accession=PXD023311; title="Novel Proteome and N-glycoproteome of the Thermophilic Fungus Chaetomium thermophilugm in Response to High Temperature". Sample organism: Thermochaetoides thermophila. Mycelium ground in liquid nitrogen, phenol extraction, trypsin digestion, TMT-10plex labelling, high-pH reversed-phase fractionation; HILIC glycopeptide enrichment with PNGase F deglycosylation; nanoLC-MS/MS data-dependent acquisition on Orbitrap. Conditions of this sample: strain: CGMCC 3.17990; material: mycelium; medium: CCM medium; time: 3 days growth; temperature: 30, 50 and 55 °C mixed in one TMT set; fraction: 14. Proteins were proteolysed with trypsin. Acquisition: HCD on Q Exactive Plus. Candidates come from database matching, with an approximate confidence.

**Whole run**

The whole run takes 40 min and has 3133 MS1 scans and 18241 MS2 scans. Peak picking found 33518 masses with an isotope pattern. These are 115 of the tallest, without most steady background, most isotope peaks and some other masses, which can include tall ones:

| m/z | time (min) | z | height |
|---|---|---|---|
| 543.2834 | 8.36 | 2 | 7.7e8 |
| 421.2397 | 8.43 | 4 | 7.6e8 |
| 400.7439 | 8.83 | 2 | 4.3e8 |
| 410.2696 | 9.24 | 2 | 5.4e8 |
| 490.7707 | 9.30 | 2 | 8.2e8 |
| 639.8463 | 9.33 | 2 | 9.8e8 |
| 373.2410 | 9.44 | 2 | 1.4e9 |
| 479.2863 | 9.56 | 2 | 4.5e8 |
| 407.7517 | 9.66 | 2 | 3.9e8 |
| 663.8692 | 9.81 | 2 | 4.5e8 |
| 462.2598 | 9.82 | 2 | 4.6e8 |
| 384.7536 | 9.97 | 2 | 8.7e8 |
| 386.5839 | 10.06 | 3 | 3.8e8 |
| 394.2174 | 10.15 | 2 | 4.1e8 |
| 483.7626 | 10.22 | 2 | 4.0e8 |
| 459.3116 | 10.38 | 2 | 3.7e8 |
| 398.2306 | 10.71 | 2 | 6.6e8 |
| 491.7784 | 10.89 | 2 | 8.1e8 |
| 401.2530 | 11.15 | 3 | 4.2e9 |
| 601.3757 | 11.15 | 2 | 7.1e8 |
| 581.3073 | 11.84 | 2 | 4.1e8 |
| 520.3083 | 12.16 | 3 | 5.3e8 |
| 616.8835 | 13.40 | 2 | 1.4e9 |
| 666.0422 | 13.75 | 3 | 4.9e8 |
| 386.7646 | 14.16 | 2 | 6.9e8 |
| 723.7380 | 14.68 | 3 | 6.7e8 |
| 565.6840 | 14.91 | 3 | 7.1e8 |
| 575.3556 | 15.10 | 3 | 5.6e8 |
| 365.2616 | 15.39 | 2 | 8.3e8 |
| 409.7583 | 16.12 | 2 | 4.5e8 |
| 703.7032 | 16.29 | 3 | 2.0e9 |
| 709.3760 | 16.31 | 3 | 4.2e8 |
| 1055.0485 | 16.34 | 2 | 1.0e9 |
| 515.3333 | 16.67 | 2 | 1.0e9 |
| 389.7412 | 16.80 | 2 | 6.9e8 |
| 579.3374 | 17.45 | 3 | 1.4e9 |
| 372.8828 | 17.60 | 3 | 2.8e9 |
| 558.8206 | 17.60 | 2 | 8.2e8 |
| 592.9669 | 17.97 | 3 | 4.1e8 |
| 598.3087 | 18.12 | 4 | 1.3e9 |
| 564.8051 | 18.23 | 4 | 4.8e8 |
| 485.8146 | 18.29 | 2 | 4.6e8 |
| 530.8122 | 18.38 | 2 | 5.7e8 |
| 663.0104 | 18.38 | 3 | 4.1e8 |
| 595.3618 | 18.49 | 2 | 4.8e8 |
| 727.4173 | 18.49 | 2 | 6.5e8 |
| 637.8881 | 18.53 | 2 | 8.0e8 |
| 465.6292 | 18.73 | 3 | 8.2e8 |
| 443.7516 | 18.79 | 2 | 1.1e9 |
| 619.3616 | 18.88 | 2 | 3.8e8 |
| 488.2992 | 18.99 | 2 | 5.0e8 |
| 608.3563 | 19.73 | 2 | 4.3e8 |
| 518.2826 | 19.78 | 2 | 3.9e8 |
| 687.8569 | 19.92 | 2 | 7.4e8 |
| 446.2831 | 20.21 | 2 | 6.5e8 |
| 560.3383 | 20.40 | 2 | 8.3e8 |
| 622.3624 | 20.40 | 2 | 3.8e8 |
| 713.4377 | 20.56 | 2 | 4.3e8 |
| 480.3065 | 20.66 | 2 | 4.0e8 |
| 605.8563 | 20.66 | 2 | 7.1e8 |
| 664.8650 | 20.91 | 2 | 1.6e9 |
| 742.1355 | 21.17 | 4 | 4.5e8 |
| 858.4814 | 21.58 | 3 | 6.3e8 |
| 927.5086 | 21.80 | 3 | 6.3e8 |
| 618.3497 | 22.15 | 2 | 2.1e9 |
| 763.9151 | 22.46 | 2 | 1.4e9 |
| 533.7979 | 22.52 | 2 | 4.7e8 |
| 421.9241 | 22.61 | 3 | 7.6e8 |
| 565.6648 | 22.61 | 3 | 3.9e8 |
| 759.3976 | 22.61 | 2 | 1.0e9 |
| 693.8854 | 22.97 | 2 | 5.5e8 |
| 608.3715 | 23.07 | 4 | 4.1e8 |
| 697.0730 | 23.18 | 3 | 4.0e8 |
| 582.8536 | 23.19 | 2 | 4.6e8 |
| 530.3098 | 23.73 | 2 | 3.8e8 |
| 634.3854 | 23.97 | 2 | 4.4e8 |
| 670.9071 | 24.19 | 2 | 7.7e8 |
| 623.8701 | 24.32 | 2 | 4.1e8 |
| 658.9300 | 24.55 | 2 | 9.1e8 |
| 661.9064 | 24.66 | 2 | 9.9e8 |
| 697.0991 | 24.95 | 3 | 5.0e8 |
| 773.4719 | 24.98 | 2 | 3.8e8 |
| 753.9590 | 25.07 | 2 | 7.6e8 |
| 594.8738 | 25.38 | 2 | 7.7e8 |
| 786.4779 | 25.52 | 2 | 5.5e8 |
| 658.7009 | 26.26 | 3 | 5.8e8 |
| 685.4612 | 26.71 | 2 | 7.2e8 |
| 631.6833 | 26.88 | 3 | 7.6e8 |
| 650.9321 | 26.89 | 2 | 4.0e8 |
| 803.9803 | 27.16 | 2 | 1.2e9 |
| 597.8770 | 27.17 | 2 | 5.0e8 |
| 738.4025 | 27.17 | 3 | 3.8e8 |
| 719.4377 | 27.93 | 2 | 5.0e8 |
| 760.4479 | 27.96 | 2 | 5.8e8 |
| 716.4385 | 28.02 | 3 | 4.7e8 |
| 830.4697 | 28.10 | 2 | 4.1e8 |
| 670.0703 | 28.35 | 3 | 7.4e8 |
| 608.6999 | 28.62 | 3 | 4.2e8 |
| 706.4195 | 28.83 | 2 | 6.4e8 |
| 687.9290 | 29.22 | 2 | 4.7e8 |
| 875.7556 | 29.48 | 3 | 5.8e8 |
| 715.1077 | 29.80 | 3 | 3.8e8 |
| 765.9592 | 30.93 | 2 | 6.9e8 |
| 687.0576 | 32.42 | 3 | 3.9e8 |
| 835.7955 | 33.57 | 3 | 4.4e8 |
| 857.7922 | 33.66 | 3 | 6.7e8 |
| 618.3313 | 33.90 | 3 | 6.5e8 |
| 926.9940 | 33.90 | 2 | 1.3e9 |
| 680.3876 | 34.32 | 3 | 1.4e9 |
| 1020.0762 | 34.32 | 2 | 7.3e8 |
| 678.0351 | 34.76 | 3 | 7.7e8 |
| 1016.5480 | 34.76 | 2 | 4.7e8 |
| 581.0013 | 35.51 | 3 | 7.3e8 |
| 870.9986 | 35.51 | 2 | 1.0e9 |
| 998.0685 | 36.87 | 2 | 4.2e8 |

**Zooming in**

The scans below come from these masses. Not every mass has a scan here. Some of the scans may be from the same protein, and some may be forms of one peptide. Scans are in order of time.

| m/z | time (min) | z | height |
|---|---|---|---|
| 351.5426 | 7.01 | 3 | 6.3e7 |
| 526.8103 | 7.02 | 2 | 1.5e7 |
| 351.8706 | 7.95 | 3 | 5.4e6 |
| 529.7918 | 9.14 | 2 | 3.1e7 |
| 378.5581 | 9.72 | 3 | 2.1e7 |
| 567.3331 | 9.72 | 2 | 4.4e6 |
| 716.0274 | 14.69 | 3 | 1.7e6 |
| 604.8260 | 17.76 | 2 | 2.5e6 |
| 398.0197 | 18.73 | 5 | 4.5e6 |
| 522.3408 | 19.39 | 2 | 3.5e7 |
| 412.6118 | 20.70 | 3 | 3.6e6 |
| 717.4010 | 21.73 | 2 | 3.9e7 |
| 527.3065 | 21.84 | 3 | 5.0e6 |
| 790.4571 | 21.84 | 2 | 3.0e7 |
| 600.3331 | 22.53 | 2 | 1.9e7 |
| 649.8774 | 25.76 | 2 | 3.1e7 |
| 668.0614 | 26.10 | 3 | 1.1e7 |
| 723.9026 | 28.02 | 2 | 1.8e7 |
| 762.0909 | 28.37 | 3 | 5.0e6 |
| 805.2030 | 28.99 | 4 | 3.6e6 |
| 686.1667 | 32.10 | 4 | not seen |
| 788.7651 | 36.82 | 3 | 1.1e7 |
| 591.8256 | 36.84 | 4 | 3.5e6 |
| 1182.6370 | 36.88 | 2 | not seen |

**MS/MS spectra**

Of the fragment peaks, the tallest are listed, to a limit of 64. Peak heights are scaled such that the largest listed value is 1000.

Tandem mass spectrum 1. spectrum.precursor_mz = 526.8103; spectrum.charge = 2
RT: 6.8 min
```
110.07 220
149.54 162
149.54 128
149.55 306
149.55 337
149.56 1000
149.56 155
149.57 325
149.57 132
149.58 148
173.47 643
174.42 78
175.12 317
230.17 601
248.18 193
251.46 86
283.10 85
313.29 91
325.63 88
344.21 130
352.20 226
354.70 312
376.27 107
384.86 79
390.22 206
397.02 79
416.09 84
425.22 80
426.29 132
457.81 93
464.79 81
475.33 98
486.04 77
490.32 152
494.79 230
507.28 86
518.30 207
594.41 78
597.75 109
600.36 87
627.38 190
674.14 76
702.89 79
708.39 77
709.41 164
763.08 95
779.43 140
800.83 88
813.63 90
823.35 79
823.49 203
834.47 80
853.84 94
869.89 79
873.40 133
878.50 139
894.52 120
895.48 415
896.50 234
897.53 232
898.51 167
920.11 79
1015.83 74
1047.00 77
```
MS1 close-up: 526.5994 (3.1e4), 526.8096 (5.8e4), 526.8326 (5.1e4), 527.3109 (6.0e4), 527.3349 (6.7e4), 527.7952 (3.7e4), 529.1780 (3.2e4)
Explained peaks: 110.07 (imm(H)); 175.12 (y1); 230.17 (intact tag); 344.21 (b1); 354.70 (b4^2+); 390.22 (b5^2+); 518.30 (parent-NH3^2+); 708.39 (b4); 709.41 (y6); 779.43 (b5); 878.50 (b6)
Call: [+229.1629]-NHLNAVR, 0.65

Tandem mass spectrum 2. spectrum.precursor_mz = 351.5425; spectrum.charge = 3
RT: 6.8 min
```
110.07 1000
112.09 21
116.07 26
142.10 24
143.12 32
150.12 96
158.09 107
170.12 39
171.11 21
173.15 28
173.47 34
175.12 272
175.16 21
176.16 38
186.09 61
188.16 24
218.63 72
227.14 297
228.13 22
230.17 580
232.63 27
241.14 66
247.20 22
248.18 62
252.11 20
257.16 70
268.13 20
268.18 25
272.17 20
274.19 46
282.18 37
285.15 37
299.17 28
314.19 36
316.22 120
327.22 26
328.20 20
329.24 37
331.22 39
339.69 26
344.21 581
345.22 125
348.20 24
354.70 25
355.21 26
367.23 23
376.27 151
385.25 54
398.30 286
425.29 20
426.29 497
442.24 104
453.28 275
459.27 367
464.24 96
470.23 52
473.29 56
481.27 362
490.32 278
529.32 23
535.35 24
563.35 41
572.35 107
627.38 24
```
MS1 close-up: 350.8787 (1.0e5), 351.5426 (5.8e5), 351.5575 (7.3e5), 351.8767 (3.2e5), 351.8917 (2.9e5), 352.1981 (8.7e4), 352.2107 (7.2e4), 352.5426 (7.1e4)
Explained peaks: 110.07 (imm(H)); 112.09 (imm(R-NH3)); 143.12 (internal AV-CO); 158.09 (y1-NH3); 171.11 (internal AV); 175.12 (y1); 186.09 (internal NA); 228.13 (internal LN); 230.17 (intact tag); 232.63 (b2-NH3^2+); 241.14 (b2^2+); 257.16 (y2-NH3); 274.19 (y2); 285.15 (internal NAV); 299.17 (internal LNA); 316.22 (a1); 328.20 (y3-NH3); 344.21 (b1); 345.22 (y3); 354.70 (b4^2+); 355.21 (y6^2+); 442.24 (y4-NH3); 453.28 (a2); 459.27 (y4); 464.24 (b2-NH3); 481.27 (b2); 572.35 (y5)
Call: [+229.1629]-NHLNAVR, 0.99

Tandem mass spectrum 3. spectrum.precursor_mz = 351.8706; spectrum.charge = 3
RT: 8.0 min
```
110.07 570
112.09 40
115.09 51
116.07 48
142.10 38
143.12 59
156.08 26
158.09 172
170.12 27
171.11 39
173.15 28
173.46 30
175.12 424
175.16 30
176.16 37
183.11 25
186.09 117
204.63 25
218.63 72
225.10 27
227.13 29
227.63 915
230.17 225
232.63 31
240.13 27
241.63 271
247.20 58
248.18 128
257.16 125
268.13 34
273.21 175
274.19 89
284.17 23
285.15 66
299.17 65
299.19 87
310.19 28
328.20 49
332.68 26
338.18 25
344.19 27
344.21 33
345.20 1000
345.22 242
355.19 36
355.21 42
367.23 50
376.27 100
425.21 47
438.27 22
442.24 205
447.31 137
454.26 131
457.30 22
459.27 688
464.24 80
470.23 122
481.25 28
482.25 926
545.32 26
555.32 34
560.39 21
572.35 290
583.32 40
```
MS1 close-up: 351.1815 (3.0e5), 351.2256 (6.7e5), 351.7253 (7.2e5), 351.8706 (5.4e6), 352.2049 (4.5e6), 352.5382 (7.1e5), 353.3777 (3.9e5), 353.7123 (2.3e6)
Relative to scan 2, the neutral mass is about 0.98 Da heavier. Recurring here: that scan's y1, y2, y3, y4, y5 and y6^2+. Moved by the same mass, divided by the ion's charge: scan 2's b1 to 345.20, b2 to 482.25, b2^2+ to 241.63, b4^2+ to 355.19.
Explained peaks: 110.07 (imm(H)); 112.09 (imm(R-NH3)); 143.12 (internal AV-CO); 158.09 (y1-NH3); 171.11 (internal AV); 175.12 (y1); 186.09 (internal NA); 230.17 (intact tag); 232.63 (b2-H2O^2+); 241.63 (b2^2+); 257.16 (y2-NH3); 274.19 (y2); 285.15 (internal NAV); 299.17 (internal LNA); 328.20 (y3-NH3); 345.20 (b1); 345.22 (y3); 355.19 (b4^2+); 355.21 (y6^2+); 442.24 (y4-NH3); 454.26 (a2); 459.27 (y4); 464.24 (b2-H2O); 482.25 (b2); 555.32 (y5-NH3); 572.35 (y5)
Call: [+229.1629]-N[+0.9840]HLNAVR, 0.99

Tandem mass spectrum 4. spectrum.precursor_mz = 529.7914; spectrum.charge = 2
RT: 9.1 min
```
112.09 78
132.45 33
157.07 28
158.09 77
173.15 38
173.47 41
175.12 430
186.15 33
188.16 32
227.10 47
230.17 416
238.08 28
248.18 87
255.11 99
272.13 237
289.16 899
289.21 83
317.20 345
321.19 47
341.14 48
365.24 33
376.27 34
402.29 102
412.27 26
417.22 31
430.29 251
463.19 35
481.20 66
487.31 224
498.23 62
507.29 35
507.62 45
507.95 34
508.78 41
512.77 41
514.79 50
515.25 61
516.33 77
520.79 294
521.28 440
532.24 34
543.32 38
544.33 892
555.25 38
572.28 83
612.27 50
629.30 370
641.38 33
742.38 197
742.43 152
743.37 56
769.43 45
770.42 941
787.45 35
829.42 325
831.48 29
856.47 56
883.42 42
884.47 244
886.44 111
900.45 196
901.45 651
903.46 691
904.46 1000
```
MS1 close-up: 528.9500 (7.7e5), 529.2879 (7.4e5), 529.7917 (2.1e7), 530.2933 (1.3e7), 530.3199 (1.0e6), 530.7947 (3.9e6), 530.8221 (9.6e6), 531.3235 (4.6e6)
Explained peaks: 112.09 (imm(R-NH3)); 158.09 (y1-NH3); 175.12 (y1); 227.10 (internal PE); 230.17 (intact tag); 272.13 (y2-NH3); 289.16 (y2); 289.21 (a1); 317.20 (b1); 341.14 (internal PEN); 402.29 (a2); 412.27 (b2-H2O); 430.29 (b2); 487.31 (b3); 498.23 (y4-NH3); 515.25 (y4); 516.33 (a4); 520.79 (parent-H2O^2+); 521.28 (parent-NH3^2+); 544.33 (b4); 555.25 (y5-NH3); 572.28 (y5); 612.27 (y6-NH3); 629.30 (y6); 641.38 (b5); 742.38 (y7); 770.42 (b6); 856.47 (a7); 884.47 (b7)
Call: [+229.1629]-SIGGPENR, 0.99

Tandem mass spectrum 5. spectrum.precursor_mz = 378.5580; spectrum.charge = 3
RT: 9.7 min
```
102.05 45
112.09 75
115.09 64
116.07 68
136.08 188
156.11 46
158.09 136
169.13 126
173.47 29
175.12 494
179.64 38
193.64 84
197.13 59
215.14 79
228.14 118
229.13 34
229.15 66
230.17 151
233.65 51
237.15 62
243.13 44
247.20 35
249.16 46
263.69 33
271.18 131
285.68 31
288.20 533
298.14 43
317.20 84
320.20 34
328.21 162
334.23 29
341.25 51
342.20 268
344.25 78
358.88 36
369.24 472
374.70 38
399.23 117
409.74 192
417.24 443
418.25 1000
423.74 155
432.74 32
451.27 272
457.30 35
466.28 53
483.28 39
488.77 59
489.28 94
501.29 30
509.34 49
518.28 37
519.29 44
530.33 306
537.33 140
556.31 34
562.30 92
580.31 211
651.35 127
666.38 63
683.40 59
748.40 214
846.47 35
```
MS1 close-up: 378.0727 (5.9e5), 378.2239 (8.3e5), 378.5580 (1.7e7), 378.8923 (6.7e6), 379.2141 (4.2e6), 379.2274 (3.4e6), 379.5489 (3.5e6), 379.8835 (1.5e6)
Explained peaks: 102.05 (imm(E)); 112.09 (imm(R-NH3)); 136.08 (imm(Y)); 158.09 (y1-NH3); 175.12 (y1); 193.64 (b1^2+); 230.17 (intact tag); 233.65 (b2-NH3^2+); 271.18 (y2-NH3); 288.20 (y2); 298.14 (internal PAE); 342.20 (b4^2+); 374.70 (y6^2+); 423.74 (b5^2+); 451.27 (y3); 537.33 (b3-NH3); 562.30 (y4-H2O); 580.31 (y4); 651.35 (y5); 666.38 (b4-NH3); 683.40 (b4); 748.40 (y6); 846.47 (b5)
Call: [+229.1629]-RPAEYIR, 0.99

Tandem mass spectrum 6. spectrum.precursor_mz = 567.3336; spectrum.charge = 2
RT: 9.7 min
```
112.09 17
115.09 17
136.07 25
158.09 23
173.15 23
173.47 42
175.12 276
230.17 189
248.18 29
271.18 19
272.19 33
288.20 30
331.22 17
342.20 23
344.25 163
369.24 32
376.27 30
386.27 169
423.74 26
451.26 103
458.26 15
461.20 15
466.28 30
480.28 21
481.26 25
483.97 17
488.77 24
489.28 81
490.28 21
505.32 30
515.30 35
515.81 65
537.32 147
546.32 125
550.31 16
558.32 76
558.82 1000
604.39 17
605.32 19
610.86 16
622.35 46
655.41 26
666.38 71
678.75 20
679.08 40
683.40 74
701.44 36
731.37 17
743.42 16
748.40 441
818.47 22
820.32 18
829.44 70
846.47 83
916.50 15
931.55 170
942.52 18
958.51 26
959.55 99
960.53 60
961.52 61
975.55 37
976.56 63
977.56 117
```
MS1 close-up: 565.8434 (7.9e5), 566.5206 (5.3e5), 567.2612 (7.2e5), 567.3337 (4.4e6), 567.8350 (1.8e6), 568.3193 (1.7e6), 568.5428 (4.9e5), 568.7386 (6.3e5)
The same neutral mass as scan 5, at another charge and at about the same time. Shared peaks include that scan's b4, b4^2+, b5, b5^2+, y1, y2, y3 and y6.
Explained peaks: 112.09 (imm(R-NH3)); 136.07 (imm(Y)); 158.09 (y1-NH3); 175.12 (y1); 230.17 (intact tag); 271.18 (y2-NH3); 288.20 (y2); 342.20 (b4^2+); 386.27 (b1); 423.74 (b5^2+); 451.26 (y3); 461.20 (internal PAEY); 480.28 (b6^2+); 558.82 (parent-NH3^2+); 655.41 (a4); 666.38 (b4-NH3); 683.40 (b4); 731.37 (y6-NH3); 748.40 (y6); 818.47 (a5); 829.44 (b5-NH3); 846.47 (b5); 931.55 (a6); 942.52 (b6-NH3); 959.55 (b6)
Call: [+229.1629]-RPAEYIR, 0.95

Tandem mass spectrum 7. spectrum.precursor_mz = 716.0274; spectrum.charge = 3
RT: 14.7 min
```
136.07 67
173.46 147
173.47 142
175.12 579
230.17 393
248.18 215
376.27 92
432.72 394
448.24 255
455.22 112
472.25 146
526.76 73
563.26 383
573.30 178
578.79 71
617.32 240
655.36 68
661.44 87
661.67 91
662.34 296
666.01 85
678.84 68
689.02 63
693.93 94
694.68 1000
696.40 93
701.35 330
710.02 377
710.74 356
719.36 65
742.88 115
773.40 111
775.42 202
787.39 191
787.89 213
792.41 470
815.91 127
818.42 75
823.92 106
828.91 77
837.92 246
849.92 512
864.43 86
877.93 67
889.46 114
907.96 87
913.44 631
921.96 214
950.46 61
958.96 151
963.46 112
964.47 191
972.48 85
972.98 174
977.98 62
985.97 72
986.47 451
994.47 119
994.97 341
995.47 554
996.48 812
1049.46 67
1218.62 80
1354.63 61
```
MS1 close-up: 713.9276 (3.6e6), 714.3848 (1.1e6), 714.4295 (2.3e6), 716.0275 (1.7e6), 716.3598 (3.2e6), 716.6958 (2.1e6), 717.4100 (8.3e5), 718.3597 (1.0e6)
Explained peaks: 175.12 (y1); 230.17 (intact tag); 448.24 (b1); 455.22 (y4-NH3); 472.25 (y4); 526.76 (y9-NH3^2+); 563.26 (b2); 573.30 (y5); 578.79 (y10^2+); 617.32 (b8^2+); 662.34 (b3); 710.02 (parent-H2O^3+); 742.88 (y13^2+); 775.42 (b4); 787.39 (b11^2+); 787.89 (b11^2+ 13C); 792.41 (y14^2+); 828.91 (b12-H2O^2+); 837.92 (b12^2+); 849.92 (y15^2+); 877.93 (b13-NH3^2+); 889.46 (b5); 913.44 (y8); 921.96 (b14^2+); 977.98 (b15-NH3^2+); 986.47 (b15^2+); 1354.63 (y12-NH3)
Call: [+229.1629]-W[+31.9898]DVLNTSRPNETPAER, 0.90

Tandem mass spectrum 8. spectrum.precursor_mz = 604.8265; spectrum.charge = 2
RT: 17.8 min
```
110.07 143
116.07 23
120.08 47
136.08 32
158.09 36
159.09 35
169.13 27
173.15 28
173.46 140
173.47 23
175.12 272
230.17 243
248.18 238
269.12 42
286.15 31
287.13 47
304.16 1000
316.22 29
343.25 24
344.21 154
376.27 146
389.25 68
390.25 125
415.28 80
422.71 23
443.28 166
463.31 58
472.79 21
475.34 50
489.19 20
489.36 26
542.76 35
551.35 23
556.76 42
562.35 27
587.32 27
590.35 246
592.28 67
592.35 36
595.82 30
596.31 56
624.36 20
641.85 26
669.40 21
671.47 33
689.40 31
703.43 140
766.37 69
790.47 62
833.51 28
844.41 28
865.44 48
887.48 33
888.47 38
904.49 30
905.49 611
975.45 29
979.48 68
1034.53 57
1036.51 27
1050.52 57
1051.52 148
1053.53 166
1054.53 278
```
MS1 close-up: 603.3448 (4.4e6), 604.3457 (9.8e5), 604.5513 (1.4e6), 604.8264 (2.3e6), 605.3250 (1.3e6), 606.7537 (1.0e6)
Explained peaks: 120.08 (imm(F)); 158.09 (y1-NH3); 175.12 (y1); 230.17 (intact tag); 286.15 (y2-H2O); 287.13 (y2-NH3); 304.16 (y2); 316.22 (a1); 344.21 (b1); 415.28 (a2); 443.28 (b2); 489.19 (y4-NH3); 562.35 (a3); 590.35 (b3); 595.82 (parent-H2O^2+); 596.31 (parent-NH3^2+); 703.43 (b4); 766.37 (y6); 790.47 (b5); 865.44 (y7); 887.48 (b6-H2O); 888.47 (b6-NH3); 905.49 (b6); 1034.53 (b7)
Call: [+229.1629]-NVFISDER, 0.99

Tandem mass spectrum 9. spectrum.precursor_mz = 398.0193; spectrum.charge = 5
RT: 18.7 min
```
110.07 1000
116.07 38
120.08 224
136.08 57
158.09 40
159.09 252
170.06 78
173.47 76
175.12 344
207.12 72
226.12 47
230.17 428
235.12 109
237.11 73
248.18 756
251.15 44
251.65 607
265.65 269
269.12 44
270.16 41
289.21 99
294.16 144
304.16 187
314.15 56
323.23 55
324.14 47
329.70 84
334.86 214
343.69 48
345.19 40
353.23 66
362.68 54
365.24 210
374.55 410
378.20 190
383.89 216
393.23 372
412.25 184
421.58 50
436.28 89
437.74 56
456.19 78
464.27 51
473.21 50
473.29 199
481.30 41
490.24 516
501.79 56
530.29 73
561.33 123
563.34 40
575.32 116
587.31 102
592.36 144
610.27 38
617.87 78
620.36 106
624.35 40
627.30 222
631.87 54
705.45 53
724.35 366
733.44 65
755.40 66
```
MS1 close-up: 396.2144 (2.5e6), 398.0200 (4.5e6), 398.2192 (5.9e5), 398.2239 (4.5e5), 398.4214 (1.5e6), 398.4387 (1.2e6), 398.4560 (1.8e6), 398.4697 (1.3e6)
Explained peaks: none made
Call: unidentified

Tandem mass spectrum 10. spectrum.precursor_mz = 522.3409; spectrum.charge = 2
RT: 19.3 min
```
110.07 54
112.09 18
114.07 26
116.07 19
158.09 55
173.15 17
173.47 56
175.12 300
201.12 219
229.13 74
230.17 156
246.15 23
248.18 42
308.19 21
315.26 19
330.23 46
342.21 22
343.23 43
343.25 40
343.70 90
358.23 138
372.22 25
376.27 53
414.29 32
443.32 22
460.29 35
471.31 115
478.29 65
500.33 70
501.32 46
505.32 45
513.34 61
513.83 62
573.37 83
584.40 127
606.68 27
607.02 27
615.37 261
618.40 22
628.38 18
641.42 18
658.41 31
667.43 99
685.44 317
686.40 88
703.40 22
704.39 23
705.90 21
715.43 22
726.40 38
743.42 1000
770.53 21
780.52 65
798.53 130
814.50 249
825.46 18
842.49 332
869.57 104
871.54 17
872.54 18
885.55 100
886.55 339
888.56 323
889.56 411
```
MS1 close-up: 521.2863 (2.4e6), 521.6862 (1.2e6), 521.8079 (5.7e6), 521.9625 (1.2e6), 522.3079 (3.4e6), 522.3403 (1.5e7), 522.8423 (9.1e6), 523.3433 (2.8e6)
Explained peaks: 112.09 (imm(R-NH3)); 158.09 (y1-NH3); 175.12 (y1); 229.13 (y2-NH3); 230.17 (intact tag); 246.15 (y2); 330.23 (a1); 342.21 (y3-NH3); 358.23 (b1); 443.32 (a2); 460.29 (y4); 471.31 (b2); 513.34 (parent-H2O^2+); 513.83 (parent-NH3^2+); 573.37 (y5); 584.40 (b3); 667.43 (b4-H2O); 685.44 (b4); 770.53 (a5); 780.52 (b5-H2O); 798.53 (b5); 869.57 (b6)
Call: [+229.1629]-QILTIAR, 0.99

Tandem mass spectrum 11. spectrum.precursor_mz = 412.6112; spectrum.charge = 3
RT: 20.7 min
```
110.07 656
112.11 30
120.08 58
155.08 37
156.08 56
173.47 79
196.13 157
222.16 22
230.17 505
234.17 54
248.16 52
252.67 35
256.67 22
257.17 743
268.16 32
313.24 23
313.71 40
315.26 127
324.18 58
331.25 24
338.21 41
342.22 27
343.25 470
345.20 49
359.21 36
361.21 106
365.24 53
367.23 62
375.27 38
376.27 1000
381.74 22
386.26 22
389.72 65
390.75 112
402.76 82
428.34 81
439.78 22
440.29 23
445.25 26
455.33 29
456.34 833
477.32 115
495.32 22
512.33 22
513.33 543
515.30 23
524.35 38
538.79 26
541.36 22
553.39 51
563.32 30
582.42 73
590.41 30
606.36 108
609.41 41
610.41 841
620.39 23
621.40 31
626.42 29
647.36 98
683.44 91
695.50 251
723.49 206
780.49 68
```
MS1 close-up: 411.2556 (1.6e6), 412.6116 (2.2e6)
Explained peaks: 110.07 (imm(H)); 155.08 (internal PG); 230.17 (intact tag); 257.17 (y2^2+); 268.16 (internal LPG); 313.71 (y3^2+); 315.26 (a1); 342.22 (y4^2+); 343.25 (b1); 376.27 (y1); 390.75 (y5^2+); 428.34 (a2); 456.34 (b2); 495.32 (y2-H2O); 513.33 (y2); 553.39 (b3); 582.42 (a4); 610.41 (b4); 626.42 (y3); 683.44 (y4); 695.50 (a5); 723.49 (b5); 780.49 (y5)
Call: [+229.1629]-LLPGLHK[+229.1629], 0.99

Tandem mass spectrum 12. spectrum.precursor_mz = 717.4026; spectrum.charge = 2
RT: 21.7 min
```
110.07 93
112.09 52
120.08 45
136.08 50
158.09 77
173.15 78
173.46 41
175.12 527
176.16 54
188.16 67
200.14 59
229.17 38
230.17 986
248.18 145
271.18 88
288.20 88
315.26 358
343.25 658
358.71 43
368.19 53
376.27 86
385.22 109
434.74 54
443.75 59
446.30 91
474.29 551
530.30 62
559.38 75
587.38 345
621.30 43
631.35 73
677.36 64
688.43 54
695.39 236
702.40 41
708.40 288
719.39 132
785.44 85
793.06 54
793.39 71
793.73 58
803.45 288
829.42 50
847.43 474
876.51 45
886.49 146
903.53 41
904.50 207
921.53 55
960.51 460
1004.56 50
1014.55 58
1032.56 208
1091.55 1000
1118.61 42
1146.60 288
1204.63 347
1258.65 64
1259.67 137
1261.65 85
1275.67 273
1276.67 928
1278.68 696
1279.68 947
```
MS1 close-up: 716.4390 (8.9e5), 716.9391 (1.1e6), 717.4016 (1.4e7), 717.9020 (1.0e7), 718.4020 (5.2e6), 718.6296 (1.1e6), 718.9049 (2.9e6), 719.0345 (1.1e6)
Explained peaks: 112.09 (imm(R-NH3)); 158.09 (y1-NH3); 175.12 (y1); 230.17 (intact tag); 271.18 (y2-NH3); 288.20 (y2); 315.26 (a1); 343.25 (b1); 385.22 (y3-NH3); 446.30 (a2); 474.29 (b2); 530.30 (y4); 559.38 (a3); 587.38 (b3); 631.35 (y5); 708.40 (parent-H2O^2+); 785.44 (b5-H2O); 803.45 (b5); 829.42 (y7-H2O); 847.43 (y7); 886.49 (b6-H2O); 904.50 (b6); 960.51 (y8); 1004.56 (a7); 1014.55 (b7-H2O); 1032.56 (b7); 1091.55 (y9); 1118.61 (a8); 1146.60 (b8)
Call: [+229.1629]-LMIESTQNLR, 0.99

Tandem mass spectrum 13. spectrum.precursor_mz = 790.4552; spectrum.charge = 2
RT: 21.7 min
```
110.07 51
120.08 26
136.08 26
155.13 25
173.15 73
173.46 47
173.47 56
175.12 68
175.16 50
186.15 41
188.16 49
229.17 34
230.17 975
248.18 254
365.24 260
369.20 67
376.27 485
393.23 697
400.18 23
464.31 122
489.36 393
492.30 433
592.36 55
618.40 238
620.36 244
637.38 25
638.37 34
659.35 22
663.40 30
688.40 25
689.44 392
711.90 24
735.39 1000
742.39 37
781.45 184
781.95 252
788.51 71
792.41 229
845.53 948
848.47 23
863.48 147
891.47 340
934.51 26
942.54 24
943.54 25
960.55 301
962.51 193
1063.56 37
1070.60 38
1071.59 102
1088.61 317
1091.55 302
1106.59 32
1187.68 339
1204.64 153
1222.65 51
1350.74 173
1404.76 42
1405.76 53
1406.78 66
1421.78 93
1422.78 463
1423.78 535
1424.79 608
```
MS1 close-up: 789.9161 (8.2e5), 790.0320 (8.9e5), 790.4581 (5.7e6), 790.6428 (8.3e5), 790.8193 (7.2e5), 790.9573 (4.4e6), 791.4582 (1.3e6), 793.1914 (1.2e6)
Explained peaks: 136.08 (imm(Y)); 230.17 (intact tag); 365.24 (a1); 376.27 (y1); 393.23 (b1); 400.18 (internal VQDG); 464.31 (a2); 489.36 (y2); 492.30 (b2); 592.36 (a3); 618.40 (y3); 620.36 (b3); 689.44 (y4); 735.39 (b4); 781.45 (parent-H2O^2+); 781.95 (parent-NH3^2+); 788.51 (y5); 792.41 (b5); 845.53 (y6); 863.48 (a6); 891.47 (b6); 934.51 (a7); 942.54 (y7-H2O); 943.54 (y7-H2O 13C); 960.55 (y7); 962.51 (b7); 1063.56 (a8); 1070.60 (y8-H2O); 1071.59 (y8-NH3); 1088.61 (y8); 1091.55 (b8); 1187.68 (y9); 1204.64 (b9)
Call: [+229.1629]-YVQDGVAELK[+229.1629], 0.99

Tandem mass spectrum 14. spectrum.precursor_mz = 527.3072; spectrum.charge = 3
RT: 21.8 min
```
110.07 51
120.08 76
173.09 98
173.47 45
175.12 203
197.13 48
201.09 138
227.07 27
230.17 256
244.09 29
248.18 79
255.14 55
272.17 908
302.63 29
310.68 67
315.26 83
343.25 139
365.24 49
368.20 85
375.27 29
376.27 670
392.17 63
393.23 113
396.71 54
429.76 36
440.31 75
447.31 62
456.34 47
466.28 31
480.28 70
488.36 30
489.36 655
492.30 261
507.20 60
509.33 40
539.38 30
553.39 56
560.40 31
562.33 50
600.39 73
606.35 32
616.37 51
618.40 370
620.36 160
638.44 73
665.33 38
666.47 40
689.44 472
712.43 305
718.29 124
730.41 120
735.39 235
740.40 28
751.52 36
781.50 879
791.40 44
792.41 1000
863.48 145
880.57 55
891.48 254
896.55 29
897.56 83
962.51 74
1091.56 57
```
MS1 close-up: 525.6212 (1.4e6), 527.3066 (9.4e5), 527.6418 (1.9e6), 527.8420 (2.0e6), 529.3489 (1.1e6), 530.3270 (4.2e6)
Same neutral mass as scan 13, in a different charge state and at about the same time. Shared peaks include that scan's b5, b6, b7, b8, y1, y2, y3 and y4.
Explained peaks: 173.09 (internal AE-CO); 201.09 (internal AE); 230.17 (intact tag); 244.09 (internal QD); 365.24 (a1); 376.27 (y1); 393.23 (b1); 489.36 (y2); 492.30 (b2); 600.39 (y3-H2O); 618.40 (y3); 620.36 (b3); 689.44 (y4); 735.39 (b4); 792.41 (b5); 863.48 (a6); 891.48 (b6); 962.51 (b7); 1091.56 (b8)
Call: [+229.1629]-YVQDGVAELK[+229.1629], 0.99
Probable co-eluting peptide: [+229.1629]-IPVVIER, charge 2, m/z 527.84; its peaks: 175.12 (y1); 440.31 (b2); 539.38 (b3); 638.44 (b4); 712.43 (y6); 751.52 (b5); 880.57 (b6)

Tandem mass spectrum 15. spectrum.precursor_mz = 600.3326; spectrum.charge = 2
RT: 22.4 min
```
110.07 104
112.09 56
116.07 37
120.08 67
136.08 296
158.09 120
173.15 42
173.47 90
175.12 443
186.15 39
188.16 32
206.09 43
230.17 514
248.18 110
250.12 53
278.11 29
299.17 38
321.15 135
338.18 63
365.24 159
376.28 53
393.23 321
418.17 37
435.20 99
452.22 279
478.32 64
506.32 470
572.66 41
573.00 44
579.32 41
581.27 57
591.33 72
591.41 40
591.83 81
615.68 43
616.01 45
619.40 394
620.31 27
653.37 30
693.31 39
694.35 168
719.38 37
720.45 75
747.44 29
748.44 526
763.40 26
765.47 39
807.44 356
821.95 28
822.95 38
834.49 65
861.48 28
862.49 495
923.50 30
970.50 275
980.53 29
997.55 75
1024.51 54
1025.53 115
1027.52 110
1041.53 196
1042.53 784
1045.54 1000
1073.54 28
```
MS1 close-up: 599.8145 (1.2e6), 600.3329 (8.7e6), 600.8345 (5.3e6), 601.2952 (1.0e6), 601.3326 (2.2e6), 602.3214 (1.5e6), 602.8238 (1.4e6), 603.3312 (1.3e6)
Explained peaks: 112.09 (imm(R-NH3)); 136.08 (imm(Y)); 158.09 (y1-NH3); 175.12 (y1); 230.17 (intact tag); 250.12 (internal NY-CO); 278.11 (internal NY); 321.15 (y2-NH3); 338.18 (y2); 365.24 (a1); 393.23 (b1); 435.20 (y3-NH3); 452.22 (y3); 478.32 (a2); 506.32 (b2); 581.27 (y4); 591.33 (parent-H2O^2+); 591.41 (a3); 591.83 (parent-NH3^2+); 619.40 (b3); 694.35 (y5); 720.45 (a4); 748.44 (b4); 807.44 (y6); 834.49 (a5); 862.49 (b5)
Call: [+229.1629]-YLLENYR, 0.99

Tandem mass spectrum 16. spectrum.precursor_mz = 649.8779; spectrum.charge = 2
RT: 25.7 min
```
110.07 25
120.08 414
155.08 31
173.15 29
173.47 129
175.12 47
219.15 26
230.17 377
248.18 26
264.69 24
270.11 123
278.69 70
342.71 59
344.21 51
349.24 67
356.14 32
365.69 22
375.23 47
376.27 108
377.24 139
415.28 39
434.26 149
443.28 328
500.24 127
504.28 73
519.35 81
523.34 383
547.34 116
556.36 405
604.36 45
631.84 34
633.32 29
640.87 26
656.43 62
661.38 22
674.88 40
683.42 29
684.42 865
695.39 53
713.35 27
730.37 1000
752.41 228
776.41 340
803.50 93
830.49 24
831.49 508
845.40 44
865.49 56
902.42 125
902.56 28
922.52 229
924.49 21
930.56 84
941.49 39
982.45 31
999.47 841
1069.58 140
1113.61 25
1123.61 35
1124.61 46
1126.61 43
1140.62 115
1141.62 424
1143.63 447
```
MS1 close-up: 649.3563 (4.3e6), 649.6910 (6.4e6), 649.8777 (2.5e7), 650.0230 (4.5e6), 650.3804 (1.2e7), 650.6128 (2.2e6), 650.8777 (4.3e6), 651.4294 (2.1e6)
Explained peaks: 120.08 (imm(F)); 230.17 (intact tag); 349.24 (a1); 376.27 (y1); 377.24 (b1); 434.26 (b2); 519.35 (a3); 523.34 (y2); 547.34 (b3); 604.36 (b4); 640.87 (parent-H2O^2+); 661.38 (b5); 695.39 (y4); 752.41 (y5); 776.41 (b6); 865.49 (y6); 922.52 (y7)
Call: [+229.1629]-FGIGGDFK[+229.1629], 0.99

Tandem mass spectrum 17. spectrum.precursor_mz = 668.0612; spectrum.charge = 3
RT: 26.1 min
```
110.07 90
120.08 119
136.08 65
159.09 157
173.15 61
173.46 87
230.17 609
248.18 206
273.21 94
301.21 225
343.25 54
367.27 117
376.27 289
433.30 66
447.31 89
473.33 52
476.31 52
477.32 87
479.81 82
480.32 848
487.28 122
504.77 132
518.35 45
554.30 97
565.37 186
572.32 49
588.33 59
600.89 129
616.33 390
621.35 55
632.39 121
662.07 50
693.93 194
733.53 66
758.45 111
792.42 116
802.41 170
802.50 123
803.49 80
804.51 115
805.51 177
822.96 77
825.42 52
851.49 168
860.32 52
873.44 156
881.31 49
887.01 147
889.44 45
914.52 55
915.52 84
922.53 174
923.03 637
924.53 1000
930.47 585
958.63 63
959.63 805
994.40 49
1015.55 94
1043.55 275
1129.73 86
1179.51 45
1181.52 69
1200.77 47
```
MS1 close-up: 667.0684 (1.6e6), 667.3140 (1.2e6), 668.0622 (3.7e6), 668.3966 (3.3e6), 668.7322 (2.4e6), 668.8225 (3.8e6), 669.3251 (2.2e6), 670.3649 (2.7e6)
Explained peaks: 159.09 (imm(W)); 230.17 (intact tag); 273.21 (a1); 301.21 (b1); 367.27 (y2^2+); 376.27 (y1); 480.32 (y4^2+); 487.28 (b2); 565.37 (y6^2+); 588.33 (a3); 600.89 (y7^2+); 616.33 (b3); 693.93 (y8^2+); 733.53 (y2); 758.45 (y9^2+); 802.41 (b4); 851.49 (y10^2+); 873.44 (b5); 930.47 (b6); 959.63 (y4); 1015.55 (a7); 1043.55 (b7); 1129.73 (y6); 1200.77 (y7)
Call: [+229.1629]-AWEWAGIPEK[+229.1629]K[+229.1629], 0.99

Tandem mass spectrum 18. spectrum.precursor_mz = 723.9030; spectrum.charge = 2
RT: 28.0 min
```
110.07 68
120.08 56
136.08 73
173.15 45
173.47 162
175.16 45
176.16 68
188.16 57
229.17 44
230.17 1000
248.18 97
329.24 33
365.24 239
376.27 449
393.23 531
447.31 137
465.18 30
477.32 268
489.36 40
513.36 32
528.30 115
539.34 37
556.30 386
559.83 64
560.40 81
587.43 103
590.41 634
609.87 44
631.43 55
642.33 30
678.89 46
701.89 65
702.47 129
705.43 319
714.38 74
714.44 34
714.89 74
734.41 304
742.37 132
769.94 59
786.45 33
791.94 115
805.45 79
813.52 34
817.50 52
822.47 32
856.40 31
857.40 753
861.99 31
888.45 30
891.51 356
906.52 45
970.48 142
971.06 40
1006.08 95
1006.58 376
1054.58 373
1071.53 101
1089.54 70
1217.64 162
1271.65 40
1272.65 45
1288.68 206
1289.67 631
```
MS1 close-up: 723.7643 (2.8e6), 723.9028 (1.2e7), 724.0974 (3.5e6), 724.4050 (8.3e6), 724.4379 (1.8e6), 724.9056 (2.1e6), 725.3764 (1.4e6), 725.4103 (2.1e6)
Explained peaks: 136.08 (imm(Y)); 230.17 (intact tag); 365.24 (a1); 376.27 (y1); 393.23 (b1); 465.18 (internal YWD); 477.32 (y2); 528.30 (a2); 556.30 (b2); 590.41 (y3); 705.43 (y4); 714.38 (a3); 714.89 (parent-H2O^2+); 742.37 (b3); 857.40 (b4); 891.51 (y5); 970.48 (b5); 1054.58 (y6); 1071.53 (b6)
Call: [+229.1629]-YYWDLTK[+229.1629], 0.99

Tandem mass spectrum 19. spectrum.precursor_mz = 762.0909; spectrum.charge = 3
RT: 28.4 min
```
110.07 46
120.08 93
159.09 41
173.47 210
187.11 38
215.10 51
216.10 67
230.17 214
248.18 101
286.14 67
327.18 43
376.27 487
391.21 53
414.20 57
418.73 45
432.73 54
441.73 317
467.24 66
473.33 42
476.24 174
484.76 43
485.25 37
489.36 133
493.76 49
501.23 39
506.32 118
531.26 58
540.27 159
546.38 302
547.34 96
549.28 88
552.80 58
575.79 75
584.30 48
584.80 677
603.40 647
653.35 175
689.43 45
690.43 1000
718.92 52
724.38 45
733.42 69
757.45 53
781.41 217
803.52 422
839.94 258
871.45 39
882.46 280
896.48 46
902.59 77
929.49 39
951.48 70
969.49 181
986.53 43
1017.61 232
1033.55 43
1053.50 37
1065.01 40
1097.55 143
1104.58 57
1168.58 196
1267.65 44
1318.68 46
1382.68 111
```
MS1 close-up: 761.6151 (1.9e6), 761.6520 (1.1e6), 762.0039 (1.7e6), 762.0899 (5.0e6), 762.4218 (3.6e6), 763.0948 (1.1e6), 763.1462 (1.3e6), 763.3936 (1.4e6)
Explained peaks: 187.11 (internal VD-CO); 215.10 (internal VD); 216.10 (internal SQ); 230.17 (intact tag); 286.14 (internal AVD); 376.27 (y1); 414.20 (internal QAVD); 489.36 (y2); 506.32 (b2); 546.38 (y3); 603.40 (y4); 653.35 (b3); 690.43 (y5); 781.41 (b4); 803.52 (y6); 882.46 (b5); 902.59 (y7); 951.48 (b6-H2O); 969.49 (b6); 1017.61 (y8); 1033.55 (b7-CH4SO); 1097.55 (b7); 1104.58 (b8-CH4SO); 1168.58 (b8); 1267.65 (b9); 1318.68 (b10-CH4SO); 1382.68 (b10)
Call: [+229.1629]-YLM[+15.9949]QTSQAVDVISGGIK[+229.1629], 0.99

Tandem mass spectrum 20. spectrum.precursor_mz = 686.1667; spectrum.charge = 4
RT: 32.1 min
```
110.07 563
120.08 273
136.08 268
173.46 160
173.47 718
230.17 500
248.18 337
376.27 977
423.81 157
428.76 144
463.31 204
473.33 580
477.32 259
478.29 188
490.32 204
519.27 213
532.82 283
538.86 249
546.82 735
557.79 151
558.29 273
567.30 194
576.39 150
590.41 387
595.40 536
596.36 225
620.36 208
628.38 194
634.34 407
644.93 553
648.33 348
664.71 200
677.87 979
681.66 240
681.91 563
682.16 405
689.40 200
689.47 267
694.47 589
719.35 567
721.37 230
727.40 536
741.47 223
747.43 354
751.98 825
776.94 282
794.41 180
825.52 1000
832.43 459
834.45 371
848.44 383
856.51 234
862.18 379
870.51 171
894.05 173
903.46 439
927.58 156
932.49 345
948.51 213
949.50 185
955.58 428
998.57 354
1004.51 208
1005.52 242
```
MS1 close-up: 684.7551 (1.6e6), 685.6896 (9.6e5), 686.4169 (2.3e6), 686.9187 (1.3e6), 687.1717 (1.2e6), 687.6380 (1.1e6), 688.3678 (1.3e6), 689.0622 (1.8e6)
Explained peaks: 110.07 (imm(H)); 120.08 (imm(F)); 230.17 (intact tag); 376.27 (y1); 423.81 (y3^2+); 428.76 (b5^2+); 478.29 (b6^2+); 538.86 (y5^2+); 546.82 (b7^2+); 595.40 (y6^2+); 596.36 (y11^3+); 620.36 (b8^2+); 644.93 (y7^2+); 677.87 (b9^2+); 681.66 (parent-H2O^4+); 681.91 (parent-NH3^4+); 682.16 (parent-NH3^4+ 13C); 694.47 (y8^2+); 727.40 (b10^2+); 751.98 (y9^2+); 776.94 (b11^2+); 825.52 (y10^2+); 856.51 (b5); 894.05 (y11^2+); 927.58 (a6); 948.51 (b14^2+); 955.58 (b6)
Call: [+229.1629]-DRELLVHFDVVITELK[+229.1629]K[+229.1629], 0.99
Probable co-eluting peptide: [+229.1629]-VEAVLEQINIAC[+57.0215]NK[+229.1629], charge 3, m/z 687.06; its peaks: 490.32 (y2); 628.38 (b4); 741.47 (b5); 870.51 (b6); 998.57 (b7)

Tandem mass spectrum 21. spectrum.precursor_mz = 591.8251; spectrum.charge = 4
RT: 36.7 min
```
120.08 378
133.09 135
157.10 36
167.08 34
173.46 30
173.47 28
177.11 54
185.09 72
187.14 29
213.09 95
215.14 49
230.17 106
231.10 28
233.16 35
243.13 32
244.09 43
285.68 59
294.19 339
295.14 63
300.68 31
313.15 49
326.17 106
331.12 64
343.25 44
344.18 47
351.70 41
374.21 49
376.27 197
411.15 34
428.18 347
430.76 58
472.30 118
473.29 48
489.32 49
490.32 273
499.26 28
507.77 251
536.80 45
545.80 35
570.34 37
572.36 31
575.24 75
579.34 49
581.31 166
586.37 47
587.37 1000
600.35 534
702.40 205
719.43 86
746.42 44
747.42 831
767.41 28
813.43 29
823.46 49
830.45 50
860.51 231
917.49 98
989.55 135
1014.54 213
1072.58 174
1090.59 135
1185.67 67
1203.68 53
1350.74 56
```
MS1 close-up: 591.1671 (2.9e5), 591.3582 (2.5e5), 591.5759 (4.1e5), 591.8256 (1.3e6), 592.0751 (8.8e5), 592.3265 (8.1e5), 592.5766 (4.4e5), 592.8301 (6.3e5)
Explained peaks: 120.08 (imm(F)); 157.10 (internal PS-CO); 167.08 (internal PS-H2O); 185.09 (internal PS); 187.14 (internal TL-CO); 213.09 (internal DP); 215.14 (internal TL); 230.17 (intact tag); 231.10 (internal ET); 243.13 (internal IE); 244.09 (internal QD); 285.68 (y3-NH3^2+); 294.19 (y3^2+); 295.14 (internal PSQ-H2O); 313.15 (internal PSQ); 326.17 (internal IET-H2O); 331.12 (internal SQD); 343.25 (b1); 344.18 (internal IET); 351.70 (y4^2+); 376.27 (y1); 428.18 (internal PSQD); 472.30 (b2); 473.29 (y2-NH3); 490.32 (y2); 499.26 (y7-NH3^2+); 507.77 (y7^2+); 570.34 (y3-NH3); 572.36 (a3); 581.31 (y8^2+); 587.37 (y3); 600.35 (b3); 702.40 (y4); 719.43 (a4); 747.42 (b4); 813.43 (y5-NH3); 830.45 (y5); 860.51 (b5); 917.49 (y6); 989.55 (b6); 1014.54 (y7); 1072.58 (b7-H2O); 1090.59 (b7); 1185.67 (b8-H2O); 1203.68 (b8); 1350.74 (b9)
Call: [+229.1629]-IEQFIETLFPSQDPNK[+229.1629], 0.99

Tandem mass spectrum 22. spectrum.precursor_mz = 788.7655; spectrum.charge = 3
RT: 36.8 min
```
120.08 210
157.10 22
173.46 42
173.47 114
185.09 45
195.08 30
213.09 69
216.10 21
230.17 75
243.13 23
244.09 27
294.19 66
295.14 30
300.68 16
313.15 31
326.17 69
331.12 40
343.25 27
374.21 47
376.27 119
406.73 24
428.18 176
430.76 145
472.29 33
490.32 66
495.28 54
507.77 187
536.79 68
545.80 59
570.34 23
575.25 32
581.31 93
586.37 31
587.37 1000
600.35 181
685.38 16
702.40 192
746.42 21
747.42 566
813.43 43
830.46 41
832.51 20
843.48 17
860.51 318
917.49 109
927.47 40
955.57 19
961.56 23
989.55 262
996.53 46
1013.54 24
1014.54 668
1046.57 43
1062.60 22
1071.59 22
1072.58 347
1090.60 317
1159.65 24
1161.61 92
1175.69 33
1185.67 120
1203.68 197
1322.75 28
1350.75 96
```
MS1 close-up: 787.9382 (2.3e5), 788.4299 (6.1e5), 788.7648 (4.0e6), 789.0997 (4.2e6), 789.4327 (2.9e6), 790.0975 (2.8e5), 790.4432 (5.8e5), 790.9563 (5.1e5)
Same neutral mass as scan 21, at another charge and at about the same time. The peaks in common include that scan's y3, y3^2+, y4, y5, y6, y7, y7^2+ and y8^2+.
Explained peaks: 120.08 (imm(F)); 157.10 (internal PS-CO); 185.09 (internal PS); 213.09 (internal DP); 216.10 (internal SQ); 230.17 (intact tag); 243.13 (internal IE); 244.09 (internal QD); 294.19 (y3^2+); 295.14 (internal PSQ-H2O); 313.15 (internal PSQ); 331.12 (internal SQD); 343.25 (b1); 376.27 (y1); 406.73 (y5-H2O^2+); 428.18 (internal PSQD); 472.29 (b2); 490.32 (y2); 507.77 (y7^2+); 570.34 (y3-NH3); 581.31 (y8^2+); 587.37 (y3); 600.35 (b3); 685.38 (y4-NH3); 702.40 (y4); 747.42 (b4); 813.43 (y5-NH3); 830.46 (y5); 832.51 (a5); 843.48 (b5-NH3); 860.51 (b5); 917.49 (y6); 961.56 (a6); 989.55 (b6); 996.53 (y7-H2O); 1014.54 (y7); 1062.60 (a7); 1072.58 (b7-H2O); 1090.60 (b7); 1161.61 (y8); 1175.69 (a8); 1185.67 (b8-H2O); 1203.68 (b8); 1322.75 (a9); 1350.75 (b9)
Call: [+229.1629]-IEQFIETLFPSQDPNK[+229.1629], 0.99

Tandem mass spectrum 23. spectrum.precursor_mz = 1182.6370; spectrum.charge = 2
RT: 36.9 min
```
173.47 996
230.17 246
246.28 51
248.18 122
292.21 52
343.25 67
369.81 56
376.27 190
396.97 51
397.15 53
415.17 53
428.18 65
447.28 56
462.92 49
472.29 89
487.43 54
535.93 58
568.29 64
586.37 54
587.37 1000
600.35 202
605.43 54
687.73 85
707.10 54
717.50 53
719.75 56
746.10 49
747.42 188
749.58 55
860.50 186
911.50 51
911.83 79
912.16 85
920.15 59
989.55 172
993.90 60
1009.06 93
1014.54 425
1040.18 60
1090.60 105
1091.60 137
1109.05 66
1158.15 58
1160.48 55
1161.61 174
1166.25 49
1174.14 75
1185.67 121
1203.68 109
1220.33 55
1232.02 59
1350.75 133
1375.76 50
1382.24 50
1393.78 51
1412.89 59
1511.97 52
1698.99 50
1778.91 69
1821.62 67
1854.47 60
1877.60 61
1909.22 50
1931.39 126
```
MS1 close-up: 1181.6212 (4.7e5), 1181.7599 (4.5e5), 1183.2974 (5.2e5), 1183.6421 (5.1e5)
Same neutral mass as scan 21, at another charge and at about the same time. The peaks in common include scan 21's b5, b6, b7, b8, b9, y1, y3 and y7.
Explained peaks: 230.17 (intact tag); 343.25 (b1); 376.27 (y1); 428.18 (internal PSQD); 472.29 (b2); 587.37 (y3); 600.35 (b3); 747.42 (b4); 860.50 (b5); 989.55 (b6); 1014.54 (y7); 1090.60 (b7); 1091.60 (b7 13C); 1161.61 (y8); 1174.14 (parent-NH3^2+); 1185.67 (b8-H2O); 1203.68 (b8); 1350.75 (b9); 1375.76 (y10)
Call: [+229.1629]-IEQFIETLFPSQDPNK[+229.1629], 0.99

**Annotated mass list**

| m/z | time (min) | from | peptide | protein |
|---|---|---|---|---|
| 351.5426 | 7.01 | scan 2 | [+229.1629]-NHLNAVR | Peptidase M20 dimerisation domain-containing protein (G0S4V5) |
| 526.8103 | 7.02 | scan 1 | [+229.1629]-NHLNAVR (uncertain) | Peptidase M20 dimerisation domain-containing protein (G0S4V5), if the peptide is right |
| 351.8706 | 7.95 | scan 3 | [+229.1629]-N[+0.9840]HLNAVR | Peptidase M20 dimerisation domain-containing protein (G0S4V5) |
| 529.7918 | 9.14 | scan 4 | [+229.1629]-SIGGPENR | Putative rho-GTPase-activating protein (G0S834) |
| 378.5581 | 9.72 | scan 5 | [+229.1629]-RPAEYIR | Small ribosomal subunit protein mS41 (G0SFC9) |
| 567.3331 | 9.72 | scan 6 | [+229.1629]-RPAEYIR | Small ribosomal subunit protein mS41 (G0SFC9) |
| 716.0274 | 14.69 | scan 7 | [+229.1629]-W[+31.9898]DVLNTSRPNETPAER | Putative rho-GTPase-activating protein (G0S834) |
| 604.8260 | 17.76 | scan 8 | [+229.1629]-NVFISDER | Uncharacterized protein (G0S7M3) |
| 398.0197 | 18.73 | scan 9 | unknown | - |
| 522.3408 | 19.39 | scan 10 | [+229.1629]-QILTIAR | Putative rho-GTPase-activating protein (G0S834) |
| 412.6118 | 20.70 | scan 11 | [+229.1629]-LLPGLHK[+229.1629] | Uncharacterized protein (G0S7M3) |
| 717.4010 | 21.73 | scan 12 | [+229.1629]-LMIESTQNLR | Squalene synthase (G0SAU6) |
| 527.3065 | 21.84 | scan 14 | [+229.1629]-YVQDGVAELK[+229.1629] | Small ribosomal subunit protein mS41 (G0SFC9) |
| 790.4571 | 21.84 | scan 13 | [+229.1629]-YVQDGVAELK[+229.1629] | Small ribosomal subunit protein mS41 (G0SFC9) |
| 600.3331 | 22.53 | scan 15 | [+229.1629]-YLLENYR | Putative rho-GTPase-activating protein (G0S834) |
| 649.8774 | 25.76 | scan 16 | [+229.1629]-FGIGGDFK[+229.1629] | Small ribosomal subunit protein mS41 (G0SFC9) |
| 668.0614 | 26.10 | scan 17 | [+229.1629]-AWEWAGIPEK[+229.1629]K[+229.1629] | Putative rho-GTPase-activating protein (G0S834) |
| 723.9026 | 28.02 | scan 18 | [+229.1629]-YYWDLTK[+229.1629] | Peptidase M20 dimerisation domain-containing protein (G0S4V5) |
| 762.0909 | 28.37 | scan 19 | [+229.1629]-YLM[+15.9949]QTSQAVDVISGGIK[+229.1629] | Peptidase M20 dimerisation domain-containing protein (G0S4V5) |
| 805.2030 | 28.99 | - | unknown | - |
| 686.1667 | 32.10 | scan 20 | [+229.1629]-DRELLVHFDVVITELK[+229.1629]K[+229.1629] | Squalene synthase (G0SAU6) |
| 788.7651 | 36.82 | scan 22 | [+229.1629]-IEQFIETLFPSQDPNK[+229.1629] | Squalene synthase (G0SAU6) |
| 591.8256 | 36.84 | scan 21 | [+229.1629]-IEQFIETLFPSQDPNK[+229.1629] | Squalene synthase (G0SAU6) |
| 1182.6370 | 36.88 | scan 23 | [+229.1629]-IEQFIETLFPSQDPNK[+229.1629] | Squalene synthase (G0SAU6) |

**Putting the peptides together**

- Scans 2, 3, 18 and 19: 3 peptides of Peptidase M20 dimerisation domain-containing protein (CTHT_0031810, G0S4V5, Chaetomium thermophilum). These scans cover residues 405-421, 532-538 and 569-575 of its 589 residues. Scan 1 may belong here too.
- Scans 4, 7, 10, 15 and 17: 5 peptides of Putative rho-GTPase-activating protein (CTHT_0029220, G0S834, Chaetomium thermophilum). These scans cover residues 33-39, 290-300, 331-346, 434-440 and 727-734 of its 899 residues.
- Scans 5, 6, 13, 14 and 16: 3 peptides of Small ribosomal subunit protein mS41 (CTHT_0061600, G0SFC9, Chaetomium thermophilum). These scans cover residues 119-136 and 143-149 of its 241 residues.
- Scans 8 and 11: 2 peptides of Uncharacterized protein (CTHT_0036840, G0S7M3, Chaetomium thermophilum). These scans cover residues 157-164 and 180-186 of its 398 residues.
- Scans 12, 20, 21, 22 and 23: 3 peptides of Squalene synthase (CTHT_0047830, G0SAU6, Chaetomium thermophilum). These scans cover residues 122-138, 334-343 and 345-360 of its 431 residues.